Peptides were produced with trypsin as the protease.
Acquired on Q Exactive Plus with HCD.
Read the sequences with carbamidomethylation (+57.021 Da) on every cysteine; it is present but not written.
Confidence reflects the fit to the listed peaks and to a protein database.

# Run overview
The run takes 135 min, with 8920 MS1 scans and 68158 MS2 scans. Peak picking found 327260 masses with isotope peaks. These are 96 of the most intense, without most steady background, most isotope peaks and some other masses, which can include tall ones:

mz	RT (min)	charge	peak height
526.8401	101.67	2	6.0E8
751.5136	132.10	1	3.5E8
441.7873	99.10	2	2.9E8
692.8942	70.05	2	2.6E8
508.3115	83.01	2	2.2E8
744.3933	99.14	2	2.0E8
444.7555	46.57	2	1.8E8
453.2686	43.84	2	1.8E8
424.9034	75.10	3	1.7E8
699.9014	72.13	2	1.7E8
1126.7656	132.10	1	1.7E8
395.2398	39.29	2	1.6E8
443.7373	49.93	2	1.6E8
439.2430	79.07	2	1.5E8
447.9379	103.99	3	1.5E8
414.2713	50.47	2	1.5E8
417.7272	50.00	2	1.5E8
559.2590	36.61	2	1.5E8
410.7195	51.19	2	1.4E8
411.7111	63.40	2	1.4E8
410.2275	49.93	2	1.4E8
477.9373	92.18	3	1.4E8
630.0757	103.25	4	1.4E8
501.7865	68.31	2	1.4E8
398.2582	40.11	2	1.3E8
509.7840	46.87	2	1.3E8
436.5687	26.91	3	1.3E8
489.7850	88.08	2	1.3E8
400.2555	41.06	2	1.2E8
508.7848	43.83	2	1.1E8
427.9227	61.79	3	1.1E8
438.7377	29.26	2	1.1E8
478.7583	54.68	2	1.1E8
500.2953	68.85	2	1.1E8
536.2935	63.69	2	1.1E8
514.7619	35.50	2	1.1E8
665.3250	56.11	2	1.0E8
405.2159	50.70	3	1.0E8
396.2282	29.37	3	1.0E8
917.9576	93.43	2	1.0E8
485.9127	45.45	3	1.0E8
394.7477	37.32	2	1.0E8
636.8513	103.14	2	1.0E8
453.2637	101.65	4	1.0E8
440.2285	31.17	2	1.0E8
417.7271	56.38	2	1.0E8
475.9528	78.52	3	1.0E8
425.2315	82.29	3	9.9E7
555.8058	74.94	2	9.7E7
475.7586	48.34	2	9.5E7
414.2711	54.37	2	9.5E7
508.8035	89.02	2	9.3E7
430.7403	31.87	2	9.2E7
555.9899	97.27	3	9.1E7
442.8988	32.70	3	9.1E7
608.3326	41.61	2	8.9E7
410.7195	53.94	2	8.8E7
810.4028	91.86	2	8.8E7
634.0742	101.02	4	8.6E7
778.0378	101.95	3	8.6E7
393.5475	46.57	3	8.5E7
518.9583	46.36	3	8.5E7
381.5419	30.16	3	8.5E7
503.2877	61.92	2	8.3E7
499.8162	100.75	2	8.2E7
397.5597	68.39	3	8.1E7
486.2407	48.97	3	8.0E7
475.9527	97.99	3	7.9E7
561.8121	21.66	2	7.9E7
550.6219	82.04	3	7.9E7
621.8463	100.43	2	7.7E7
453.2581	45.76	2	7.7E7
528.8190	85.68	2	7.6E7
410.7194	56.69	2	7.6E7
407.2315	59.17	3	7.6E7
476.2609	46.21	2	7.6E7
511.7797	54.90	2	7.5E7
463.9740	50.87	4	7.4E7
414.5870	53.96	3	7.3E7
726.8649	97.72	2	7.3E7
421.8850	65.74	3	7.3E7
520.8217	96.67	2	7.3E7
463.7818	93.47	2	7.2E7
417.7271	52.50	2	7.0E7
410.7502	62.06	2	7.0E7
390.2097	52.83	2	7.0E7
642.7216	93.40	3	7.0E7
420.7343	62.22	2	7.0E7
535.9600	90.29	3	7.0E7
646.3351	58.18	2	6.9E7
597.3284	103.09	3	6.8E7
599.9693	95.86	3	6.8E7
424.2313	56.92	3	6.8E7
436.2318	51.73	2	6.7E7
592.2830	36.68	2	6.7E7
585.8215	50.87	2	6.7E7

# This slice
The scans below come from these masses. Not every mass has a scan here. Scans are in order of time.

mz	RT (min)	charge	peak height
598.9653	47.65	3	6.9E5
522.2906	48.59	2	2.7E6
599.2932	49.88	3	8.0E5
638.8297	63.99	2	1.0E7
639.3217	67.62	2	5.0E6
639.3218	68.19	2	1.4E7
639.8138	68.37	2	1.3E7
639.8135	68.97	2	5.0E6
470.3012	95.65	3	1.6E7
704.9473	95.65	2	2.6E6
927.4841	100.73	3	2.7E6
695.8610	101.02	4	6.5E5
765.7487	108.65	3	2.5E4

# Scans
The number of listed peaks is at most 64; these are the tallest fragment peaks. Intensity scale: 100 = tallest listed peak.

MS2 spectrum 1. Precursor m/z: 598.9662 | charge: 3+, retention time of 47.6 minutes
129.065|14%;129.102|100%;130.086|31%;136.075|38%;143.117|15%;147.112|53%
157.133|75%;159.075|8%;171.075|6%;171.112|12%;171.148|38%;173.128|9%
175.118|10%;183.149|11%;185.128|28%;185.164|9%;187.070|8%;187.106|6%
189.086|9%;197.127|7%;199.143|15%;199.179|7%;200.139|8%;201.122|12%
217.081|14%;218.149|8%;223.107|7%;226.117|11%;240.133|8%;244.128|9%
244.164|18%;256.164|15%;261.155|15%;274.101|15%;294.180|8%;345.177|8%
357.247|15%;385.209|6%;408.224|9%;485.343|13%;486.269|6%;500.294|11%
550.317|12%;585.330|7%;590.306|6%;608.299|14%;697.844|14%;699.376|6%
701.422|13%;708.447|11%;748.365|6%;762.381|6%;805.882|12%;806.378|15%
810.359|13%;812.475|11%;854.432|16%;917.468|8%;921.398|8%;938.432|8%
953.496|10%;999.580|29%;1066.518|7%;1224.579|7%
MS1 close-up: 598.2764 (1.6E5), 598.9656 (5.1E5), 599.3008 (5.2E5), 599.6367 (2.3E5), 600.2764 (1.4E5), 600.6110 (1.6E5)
Suggested sequence: ALSEGLSAKQSDAEFNK (confidence 99%)
Explained peaks:
ion	m/z
y1-H2O	129.10
a2	157.13
y1	147.11
y1-NH3	130.09
b2	185.13
a3	244.16
y2	261.16
y15 2+ M+1	806.38
internal SEG	274.10
y5	608.30
y13 2+	697.84
y7	810.36
y15 2+	805.88
y3	408.22
y2-NH3	244.13
y8-NH3	921.40
y11	1224.58
y9	1066.52

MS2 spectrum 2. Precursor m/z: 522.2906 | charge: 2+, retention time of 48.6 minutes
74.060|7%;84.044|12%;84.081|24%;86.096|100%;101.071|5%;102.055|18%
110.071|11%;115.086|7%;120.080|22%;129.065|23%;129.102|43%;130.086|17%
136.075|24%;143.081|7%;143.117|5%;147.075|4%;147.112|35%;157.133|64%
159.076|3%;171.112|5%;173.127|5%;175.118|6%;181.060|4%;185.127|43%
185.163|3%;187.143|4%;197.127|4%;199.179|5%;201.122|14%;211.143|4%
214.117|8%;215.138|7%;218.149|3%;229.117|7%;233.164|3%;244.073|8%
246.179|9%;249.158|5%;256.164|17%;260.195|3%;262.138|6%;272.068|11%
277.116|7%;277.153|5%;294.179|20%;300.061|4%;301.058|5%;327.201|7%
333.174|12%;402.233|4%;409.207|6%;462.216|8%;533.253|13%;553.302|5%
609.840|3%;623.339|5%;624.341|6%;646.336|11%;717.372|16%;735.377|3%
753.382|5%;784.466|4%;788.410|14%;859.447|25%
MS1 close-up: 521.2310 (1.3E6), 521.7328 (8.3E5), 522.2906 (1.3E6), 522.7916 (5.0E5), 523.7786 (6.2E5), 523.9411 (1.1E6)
Suggested sequence: ALAAALAEGEK (confidence 99%)
Explained peaks:
ion	m/z
Imm-L/I	86.10
a2	157.13
b2	185.13
y1-H2O	129.10
y1	147.11
y9	859.45
Imm-K-NH3	84.08
Imm-E	102.06
y1-NH3	130.09
b3	256.16
y7	717.37
y8	788.41
y5	533.25
Imm-E-H2O	84.04
y3	333.17
y6	646.34
y4	462.22
internal AAA	214.12
internal AA	143.08
internal AA-CO	115.09
b4	327.20

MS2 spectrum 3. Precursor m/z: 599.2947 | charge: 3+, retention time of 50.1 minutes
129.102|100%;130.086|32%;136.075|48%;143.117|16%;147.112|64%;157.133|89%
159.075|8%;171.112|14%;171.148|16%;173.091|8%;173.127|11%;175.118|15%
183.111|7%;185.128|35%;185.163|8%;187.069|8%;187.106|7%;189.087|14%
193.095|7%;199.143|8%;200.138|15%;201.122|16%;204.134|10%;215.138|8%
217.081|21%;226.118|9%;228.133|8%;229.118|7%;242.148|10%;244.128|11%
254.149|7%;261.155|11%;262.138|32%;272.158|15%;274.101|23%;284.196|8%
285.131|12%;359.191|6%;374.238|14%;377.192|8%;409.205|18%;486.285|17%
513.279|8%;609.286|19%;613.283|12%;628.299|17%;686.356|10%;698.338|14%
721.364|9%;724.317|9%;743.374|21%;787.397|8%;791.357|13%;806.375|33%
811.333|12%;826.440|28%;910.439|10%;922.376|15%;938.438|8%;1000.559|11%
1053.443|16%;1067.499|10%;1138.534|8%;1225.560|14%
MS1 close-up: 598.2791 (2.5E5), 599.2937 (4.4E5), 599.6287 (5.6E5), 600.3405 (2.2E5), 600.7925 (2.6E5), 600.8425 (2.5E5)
Compared with scan 1, this peptide measures about 0.99 Da heavier. Recurring here: scan 1's b2 and y1. Shifted by that mass: scan 1's y2 to 262.14, y3 to 409.21, y5 to 609.29, y7 to 811.33, y9 to 1067.50.
Suggested sequence: ALSEGLSAKQSDAEFN(deam)K (confidence 98%)
Explained peaks:
ion	m/z
y1-H2O	129.10
a2	157.13
y1	147.11
b2	185.13
y15 2+	806.38
y2	262.14
y1-NH3	130.09
internal SEG	274.10
y5	609.29
y3	409.21
y8-NH3	922.38
b3	272.16
y11	1225.56
y13 2+	698.34
y11 2+	613.28
y7	811.33
y2-H2O	244.13
y9	1067.50
y6	724.32
y10	1138.53
b3-H2O	254.15

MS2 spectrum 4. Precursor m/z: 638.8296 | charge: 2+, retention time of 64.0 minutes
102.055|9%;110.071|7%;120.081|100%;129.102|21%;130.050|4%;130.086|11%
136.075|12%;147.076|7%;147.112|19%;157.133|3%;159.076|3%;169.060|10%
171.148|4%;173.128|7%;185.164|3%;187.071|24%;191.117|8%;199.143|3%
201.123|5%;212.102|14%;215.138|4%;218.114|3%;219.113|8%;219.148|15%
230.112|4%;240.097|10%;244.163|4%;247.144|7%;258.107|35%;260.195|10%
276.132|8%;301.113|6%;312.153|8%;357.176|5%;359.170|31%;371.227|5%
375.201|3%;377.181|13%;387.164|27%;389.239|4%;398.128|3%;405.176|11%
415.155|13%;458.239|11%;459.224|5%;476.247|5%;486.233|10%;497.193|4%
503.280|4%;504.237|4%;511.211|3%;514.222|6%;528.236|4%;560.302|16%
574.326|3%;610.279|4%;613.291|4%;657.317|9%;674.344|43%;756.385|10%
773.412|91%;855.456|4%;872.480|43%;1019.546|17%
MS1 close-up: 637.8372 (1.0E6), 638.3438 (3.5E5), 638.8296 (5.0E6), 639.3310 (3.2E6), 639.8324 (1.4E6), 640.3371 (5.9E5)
Suggested sequence: EGAFVVNGNEIK (confidence 99%)
Explained peaks:
ion	m/z
Imm-F	120.08
y7	773.41
y8	872.48
y6	674.34
b3	258.11
b4-H2O	387.16
b2	187.07
y1-H2O	129.10
y1	147.11
y9	1019.55
y5	560.30
internal FV-CO	219.15
a4	377.18
internal NGNE	415.16
b4	405.18
y1-NH3	130.09
y2	260.20
b3-H2O	240.10
b2-H2O	169.06
y7-NH3	756.39
b5-H2O	486.23
a1	102.06
y6-NH3	657.32
internal GAF	276.13
internal AF	219.11
internal AF-CO	191.12
internal FV	247.14
internal GNE	301.11
y3-H2O	371.23
internal NEI	357.18
a3	230.11
y3	389.24
y8-NH3	855.46
internal VV-CO	171.15
y4	503.28
a2	159.08
internal VV	199.14
internal GAFV	375.20

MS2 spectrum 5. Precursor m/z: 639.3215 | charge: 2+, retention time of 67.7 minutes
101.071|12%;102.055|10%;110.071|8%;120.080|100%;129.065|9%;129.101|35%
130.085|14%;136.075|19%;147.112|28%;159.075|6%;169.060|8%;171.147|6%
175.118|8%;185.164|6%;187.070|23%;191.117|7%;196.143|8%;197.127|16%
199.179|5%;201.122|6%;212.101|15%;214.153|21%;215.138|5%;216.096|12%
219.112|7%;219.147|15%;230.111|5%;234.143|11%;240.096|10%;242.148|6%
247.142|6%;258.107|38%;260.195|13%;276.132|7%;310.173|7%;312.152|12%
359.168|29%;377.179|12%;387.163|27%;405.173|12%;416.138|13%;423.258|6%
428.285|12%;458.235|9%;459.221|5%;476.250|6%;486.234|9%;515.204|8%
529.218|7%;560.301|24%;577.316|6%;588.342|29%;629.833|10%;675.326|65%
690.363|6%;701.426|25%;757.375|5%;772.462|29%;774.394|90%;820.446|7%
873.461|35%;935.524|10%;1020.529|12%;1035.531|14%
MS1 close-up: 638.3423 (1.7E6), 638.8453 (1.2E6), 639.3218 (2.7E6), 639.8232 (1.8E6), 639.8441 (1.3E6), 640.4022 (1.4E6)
Compared with scan 4, the neutral mass is about 0.98 Da heavier. Shared peaks include scan 4's b2, b3, b4, y1, y2 and y5. Shifted by that mass: that scan's y6 to 675.33, y7 to 774.39, y8 to 873.46, y9 to 1020.53.
Suggested sequence: EGAFVVN(deam)GNEIK (confidence 98%)
Explained peaks:
ion	m/z
Imm-F	120.08
y7	774.39
y6	675.33
b3	258.11
y1-H2O	129.10
y8	873.46
y1	147.11
b4-H2O	387.16
y5	560.30
b2	187.07
internal FV-CO	219.15
y1-NH3	130.09
y2	260.20
internal N(deam)GNE	416.14
a4	377.18
internal GA-CO	101.07
y9	1020.53
b4	405.17
a1	102.06
b3-H2O	240.10
internal GA	129.07
b5-H2O	486.23
b2-H2O	169.06
internal AF	219.11
internal AF-CO	191.12
internal GAF	276.13
internal FV	247.14
a2	159.08
a3	230.11
y7-NH3	757.38

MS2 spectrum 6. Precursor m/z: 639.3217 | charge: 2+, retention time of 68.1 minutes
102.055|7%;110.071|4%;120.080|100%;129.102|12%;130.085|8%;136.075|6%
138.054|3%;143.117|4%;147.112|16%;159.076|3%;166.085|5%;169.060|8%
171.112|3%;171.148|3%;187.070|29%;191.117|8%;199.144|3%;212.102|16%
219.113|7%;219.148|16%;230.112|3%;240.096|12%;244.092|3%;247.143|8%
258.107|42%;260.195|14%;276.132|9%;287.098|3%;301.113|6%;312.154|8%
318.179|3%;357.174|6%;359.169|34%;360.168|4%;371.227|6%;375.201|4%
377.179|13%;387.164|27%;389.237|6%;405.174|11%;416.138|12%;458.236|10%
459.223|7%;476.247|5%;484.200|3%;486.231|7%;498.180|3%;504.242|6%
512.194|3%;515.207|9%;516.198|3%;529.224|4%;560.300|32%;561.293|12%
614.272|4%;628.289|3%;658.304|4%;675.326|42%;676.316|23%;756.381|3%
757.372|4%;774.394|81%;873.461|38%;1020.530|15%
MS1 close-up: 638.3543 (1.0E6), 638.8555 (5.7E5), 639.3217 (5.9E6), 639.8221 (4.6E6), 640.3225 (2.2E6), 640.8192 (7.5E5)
The same precursor as scan 5 and at about the same time. Recurring here: scan 5's b4, y1, y2, y5, y6, y7, y8 and y9.
Suggested sequence: EGAFVVN(deam)GNEIK (confidence 75%) / EGAFVVNGN(deam)EIK (confidence 25%)
The site of the modification is ambiguous.
Explained peaks, taking the likeliest candidate:
ion	m/z
Imm-F	120.08
y7	774.39
y6	675.33
b3	258.11
y8	873.46
y5	560.30
b2	187.07
b4-H2O	387.16
y1	147.11
internal FV-CO	219.15
y9	1020.53
y2	260.20
a4	377.18
internal N(deam)GNE	416.14
y1-H2O	129.10
b3-H2O	240.10
b4	405.17
internal GAF	276.13
internal FV	247.14
y1-NH3	130.09
b2-H2O	169.06
internal AF-CO	191.12
b5-H2O	486.23
a1	102.06
internal AF	219.11
y3	389.24
internal GNE	301.11
y3-H2O	371.23
b5	504.24
internal NEI	357.17
a5	476.25
y6-NH3	658.30
y7-NH3	757.37
internal GAFV	375.20
internal N(deam)GN	287.10
internal VV	199.14
internal VV-CO	171.15
a2	159.08
a3	230.11
internal AFV	318.18
y7-H2O	756.38
internal NE	244.09

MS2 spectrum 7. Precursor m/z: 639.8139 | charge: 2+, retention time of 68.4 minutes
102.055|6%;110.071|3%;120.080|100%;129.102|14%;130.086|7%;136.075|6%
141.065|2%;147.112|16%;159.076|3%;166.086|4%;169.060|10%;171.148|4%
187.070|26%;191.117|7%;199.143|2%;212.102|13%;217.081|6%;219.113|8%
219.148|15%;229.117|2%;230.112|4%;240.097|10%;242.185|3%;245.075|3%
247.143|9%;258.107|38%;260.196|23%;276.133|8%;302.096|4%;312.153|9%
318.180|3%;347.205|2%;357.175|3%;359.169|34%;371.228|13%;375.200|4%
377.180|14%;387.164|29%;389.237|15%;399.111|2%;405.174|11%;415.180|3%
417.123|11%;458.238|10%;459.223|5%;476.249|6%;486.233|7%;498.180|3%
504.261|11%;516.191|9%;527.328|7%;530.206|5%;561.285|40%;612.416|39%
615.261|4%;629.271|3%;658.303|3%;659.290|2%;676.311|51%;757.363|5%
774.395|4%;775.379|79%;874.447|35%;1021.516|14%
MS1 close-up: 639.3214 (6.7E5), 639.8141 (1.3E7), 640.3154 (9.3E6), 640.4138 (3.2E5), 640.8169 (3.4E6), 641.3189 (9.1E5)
Relative to scan 5, this peptide measures about 0.98 Da heavier. Shared peaks include scan 5's b2, b3, b4, y1 and y2. Shifted by that mass: that scan's y5 to 561.29, y6 to 676.31, y7 to 775.38, y8 to 874.45, y9 to 1021.52.
Suggested sequence: EGAFVVN(deam)GN(deam)EIK (confidence 99%)
Explained peaks:
ion	m/z
Imm-F	120.08
y7	775.38
y6	676.31
y5	561.29
b3	258.11
y8	874.45
b4-H2O	387.16
b2	187.07
y2	260.20
y1	147.11
y3	389.24
internal FV-CO	219.15
y1-H2O	129.10
a4	377.18
y9	1021.52
y3-H2O	371.23
y4	504.26
b4	405.17
internal N(deam)GN(deam)E	417.12
b3-H2O	240.10
b2-H2O	169.06
internal FV	247.14
internal AF	219.11
internal GAF	276.13
internal AF-CO	191.12
b5-H2O	486.23
y1-NH3	130.09
internal N(deam)E-CO	217.08
a1	102.06
y7-H2O	757.36
internal GN(deam)E	302.10
internal VV-CO	171.15
internal GAFV	375.20
a3	230.11
a2	159.08
y6-H2O	658.30
y2-H2O	242.19
internal AFV	318.18
internal GN(deam)EI	415.18
internal N(deam)E	245.08
internal VV	199.14
y6-NH3	659.29

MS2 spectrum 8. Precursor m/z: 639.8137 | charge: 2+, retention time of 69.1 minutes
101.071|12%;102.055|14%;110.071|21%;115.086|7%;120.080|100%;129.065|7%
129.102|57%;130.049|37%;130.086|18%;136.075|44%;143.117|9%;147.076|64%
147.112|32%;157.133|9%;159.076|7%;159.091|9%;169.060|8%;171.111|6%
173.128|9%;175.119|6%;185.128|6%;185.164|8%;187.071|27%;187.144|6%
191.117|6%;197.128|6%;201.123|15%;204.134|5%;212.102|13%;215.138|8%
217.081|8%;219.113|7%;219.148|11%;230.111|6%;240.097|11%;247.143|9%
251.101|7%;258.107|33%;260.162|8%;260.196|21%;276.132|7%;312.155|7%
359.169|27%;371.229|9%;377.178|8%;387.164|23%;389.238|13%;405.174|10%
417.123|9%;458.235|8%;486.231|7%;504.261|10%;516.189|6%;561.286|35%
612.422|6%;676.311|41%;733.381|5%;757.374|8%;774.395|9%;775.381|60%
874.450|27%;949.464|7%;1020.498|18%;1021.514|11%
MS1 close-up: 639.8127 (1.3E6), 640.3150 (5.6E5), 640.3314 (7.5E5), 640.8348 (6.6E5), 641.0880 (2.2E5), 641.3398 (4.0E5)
Same precursor as scan 7. The peaks in common include scan 7's y2, y3, y4, y5, y6, y7, y8 and y9.
Suggested sequence: EGAFVVN(deam)GN(deam)EIK (confidence 99%)
Explained peaks:
ion	m/z
Imm-F	120.08
y7	775.38
y1-H2O	129.10
y6	676.31
y5	561.29
b3	258.11
y1	147.11
b2	187.07
y8	874.45
b4-H2O	387.16
y2	260.20
y1-NH3	130.09
a1	102.06
y3	389.24
internal GA-CO	101.07
internal FV-CO	219.15
y9	1021.51
b3-H2O	240.10
y4	504.26
b4	405.17
internal FV	247.14
y3-H2O	371.23
internal N(deam)GN(deam)E	417.12
a4	377.18
b2-H2O	169.06
y7-H2O	757.37
b5-H2O	486.23
a2	159.08
internal AF	219.11
internal GAF	276.13
internal GA	129.07
a3	230.11
internal AF-CO	191.12

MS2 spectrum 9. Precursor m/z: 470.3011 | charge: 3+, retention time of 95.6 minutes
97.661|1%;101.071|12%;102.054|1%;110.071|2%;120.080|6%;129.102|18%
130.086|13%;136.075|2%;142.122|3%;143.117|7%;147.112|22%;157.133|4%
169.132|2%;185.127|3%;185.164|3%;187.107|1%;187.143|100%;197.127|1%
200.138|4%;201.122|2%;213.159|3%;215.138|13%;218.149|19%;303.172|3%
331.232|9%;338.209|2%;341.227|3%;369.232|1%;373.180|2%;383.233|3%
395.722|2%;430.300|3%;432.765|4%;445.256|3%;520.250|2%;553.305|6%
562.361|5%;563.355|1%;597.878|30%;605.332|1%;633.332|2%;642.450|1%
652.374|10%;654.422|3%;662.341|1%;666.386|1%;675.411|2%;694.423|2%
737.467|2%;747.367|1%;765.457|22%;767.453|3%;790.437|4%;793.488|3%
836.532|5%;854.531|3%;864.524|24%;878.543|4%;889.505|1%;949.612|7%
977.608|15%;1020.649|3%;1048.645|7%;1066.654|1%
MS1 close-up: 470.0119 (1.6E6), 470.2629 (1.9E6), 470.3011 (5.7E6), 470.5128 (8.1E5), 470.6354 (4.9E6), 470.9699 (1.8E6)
Suggested sequence: TLALRPDVIVLAK (confidence 99%)
Explained peaks:
ion	m/z
a2	187.14
y11 2+	597.88
y1	147.11
y2	218.15
y1-H2O	129.10
b2	215.14
y1-NH3	130.09
y3	331.23
y10 2+	562.36
internal LA-CO	157.13
y2-H2O	200.14
internal ALR	341.23
y12 2+	654.42
internal LA	185.13
y4	430.30
internal VI-CO	185.16
y8	854.53
internal VI	213.16
y2-NH3	201.12
b2-H2O	197.13
y6	642.45
Another precursor seems to contribute: SERFINQLVDATRSLK [z=4] - b3 373.18, b4 520.25, b5 633.33, y6 675.41, y7 790.44, y8 889.51

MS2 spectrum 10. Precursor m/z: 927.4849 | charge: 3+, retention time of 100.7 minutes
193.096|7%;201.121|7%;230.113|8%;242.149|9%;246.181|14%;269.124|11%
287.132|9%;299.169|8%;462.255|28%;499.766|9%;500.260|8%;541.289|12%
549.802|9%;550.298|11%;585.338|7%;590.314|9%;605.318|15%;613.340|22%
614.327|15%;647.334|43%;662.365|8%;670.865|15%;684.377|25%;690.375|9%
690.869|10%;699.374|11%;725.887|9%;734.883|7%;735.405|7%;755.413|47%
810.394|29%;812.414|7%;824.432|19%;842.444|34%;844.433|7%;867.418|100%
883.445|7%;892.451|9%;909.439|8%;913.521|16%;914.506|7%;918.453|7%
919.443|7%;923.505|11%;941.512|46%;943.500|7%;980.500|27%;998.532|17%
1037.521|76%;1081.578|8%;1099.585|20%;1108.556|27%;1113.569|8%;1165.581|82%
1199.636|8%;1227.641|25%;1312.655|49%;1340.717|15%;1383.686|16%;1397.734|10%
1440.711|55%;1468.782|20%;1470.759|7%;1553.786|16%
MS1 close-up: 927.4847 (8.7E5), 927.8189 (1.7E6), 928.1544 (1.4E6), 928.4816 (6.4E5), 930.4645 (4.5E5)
Suggested sequence: NTRQIAASVGTQLGAFGAGLGYGQSEVK (confidence 99%)
Explained peaks:
ion	m/z
y8	867.42
y12	1165.58
y10	1037.52
y15	1440.71
y13	1312.66
b7	755.41
b9	941.51
y6	647.33
b8	842.44
y7	810.39
y4	462.26
y11	1108.56
y9	980.50
b12	1227.64
b6	684.38
b5	613.34
b11	1099.59
b15	1468.78
b8-H2O	824.43
b10	998.53
y14	1383.69
a9	913.52
y16	1553.79
b13 2+	670.87
b13	1340.72
b12 2+	614.33
b12-H2O 2+	605.32
y2	246.18
b11-H2O 2+	541.29
b11 2+	550.30
internal GTQ-H2O	269.12
b9-H2O	923.51
b14 2+	699.37
b14	1397.73
b14-NH3 2+	690.87
internal GTQ	287.13
b19-NH3 2+	892.45
b15-H2O 2+	725.89
y5	590.31
internal QI	242.15
b14-H2O 2+	690.38
b10 2+	499.77
b11-H2O	1081.58
internal TQ	230.11
b4	500.26
internal QLG	299.17
b15 2+	734.88
y18-NH3 2+	883.45

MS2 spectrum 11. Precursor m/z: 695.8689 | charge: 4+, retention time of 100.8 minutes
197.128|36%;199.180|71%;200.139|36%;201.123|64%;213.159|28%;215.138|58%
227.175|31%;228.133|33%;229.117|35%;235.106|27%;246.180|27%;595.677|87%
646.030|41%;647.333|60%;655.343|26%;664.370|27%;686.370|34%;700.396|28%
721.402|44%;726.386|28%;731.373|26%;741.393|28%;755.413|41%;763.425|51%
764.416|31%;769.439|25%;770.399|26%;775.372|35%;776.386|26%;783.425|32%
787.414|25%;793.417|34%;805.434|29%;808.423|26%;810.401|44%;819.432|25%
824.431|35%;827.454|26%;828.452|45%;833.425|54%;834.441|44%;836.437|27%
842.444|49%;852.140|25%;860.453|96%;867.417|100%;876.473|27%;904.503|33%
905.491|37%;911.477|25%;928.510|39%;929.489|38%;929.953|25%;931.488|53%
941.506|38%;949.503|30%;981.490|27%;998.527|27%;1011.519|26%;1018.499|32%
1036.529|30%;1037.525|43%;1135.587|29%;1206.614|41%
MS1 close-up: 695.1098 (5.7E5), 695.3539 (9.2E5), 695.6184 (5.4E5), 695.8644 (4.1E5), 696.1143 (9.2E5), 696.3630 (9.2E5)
Same neutral mass as scan 10, at another charge and at about the same time. Shared peaks include that scan's b8, b9, b10, y2, y6, y7, y8 and y10.
Suggested sequence: NTRQIAASVGTQLGAFGAGLGYGQSEVK (confidence 90%)
Explained peaks:
ion	m/z
y8	867.42
y6	647.33
b8	842.44
y7	810.40
y10	1037.53
b7	755.41
b9	941.51
b8-H2O	824.43
internal GLG	228.13
b15-NH3 2+	726.39
b10	998.53
y2	246.18
b16 2+	808.42

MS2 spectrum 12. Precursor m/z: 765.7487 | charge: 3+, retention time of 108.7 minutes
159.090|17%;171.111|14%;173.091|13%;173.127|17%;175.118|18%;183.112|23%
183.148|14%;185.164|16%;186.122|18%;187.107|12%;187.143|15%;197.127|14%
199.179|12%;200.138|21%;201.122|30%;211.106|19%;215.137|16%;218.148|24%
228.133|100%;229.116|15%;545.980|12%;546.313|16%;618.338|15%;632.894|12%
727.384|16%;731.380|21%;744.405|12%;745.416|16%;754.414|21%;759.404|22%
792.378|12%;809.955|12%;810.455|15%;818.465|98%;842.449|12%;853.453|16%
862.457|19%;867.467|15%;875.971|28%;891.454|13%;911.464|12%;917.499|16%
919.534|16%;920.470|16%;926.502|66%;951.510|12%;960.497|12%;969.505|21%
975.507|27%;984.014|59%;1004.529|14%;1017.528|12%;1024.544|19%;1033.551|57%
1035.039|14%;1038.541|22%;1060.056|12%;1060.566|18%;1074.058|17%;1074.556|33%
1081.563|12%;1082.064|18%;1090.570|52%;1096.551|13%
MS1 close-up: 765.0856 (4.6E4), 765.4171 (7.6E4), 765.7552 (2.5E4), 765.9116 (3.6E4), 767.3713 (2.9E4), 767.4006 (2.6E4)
Suggested sequence: INVDTDGRLAFTAGIREVFAK at M+2 (confidence 99%)
Explained peaks:
ion	m/z
b2	228.13
y15 2+	818.47
y17 2+	926.50
y18 2+	984.01
y19 2+	1033.55
y20 2+	1090.57
b20 2+ M+1	1074.56
y2-NH3	201.12
y16 2+	875.97
y18-NH3 2+	975.51
y2	218.15
y3 2+	183.11
precursor-NH3 3+	759.40
b19 2+	1038.54
a2	200.14
b2-NH3	211.11
y19-H2O 2+	1024.54
y20-NH3 2+	1082.06
b20 2+	1074.06
y8	919.53
y10 2+	546.31
y20 3+	727.38
y17-H2O 2+	917.50
y16-NH3 2+	867.47
y15-NH3 2+ M+1	810.46
internal EV	229.12
internal GI	171.11
internal TA	173.09
y15-NH3 2+	809.96
y20-H2O 2+	1081.56

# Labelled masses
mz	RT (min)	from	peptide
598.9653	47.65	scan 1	ALSEGLSAKQSDAEFNK
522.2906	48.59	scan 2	ALAAALAEGEK
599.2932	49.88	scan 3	ALSEGLSAKQSDAEFN(deam)K
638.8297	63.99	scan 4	EGAFVVNGNEIK
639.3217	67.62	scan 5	EGAFVVN(deam)GNEIK
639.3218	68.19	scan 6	EGAFVVN(deam)GNEIK (site uncertain)
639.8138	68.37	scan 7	EGAFVVN(deam)GN(deam)EIK
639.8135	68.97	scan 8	EGAFVVN(deam)GN(deam)EIK
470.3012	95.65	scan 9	TLALRPDVIVLAK
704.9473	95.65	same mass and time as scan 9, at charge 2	TLALRPDVIVLAK
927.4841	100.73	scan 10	NTRQIAASVGTQLGAFGAGLGYGQSEVK
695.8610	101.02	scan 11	NTRQIAASVGTQLGAFGAGLGYGQSEVK
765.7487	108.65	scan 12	INVDTDGRLAFTAGIREVFAK at M+2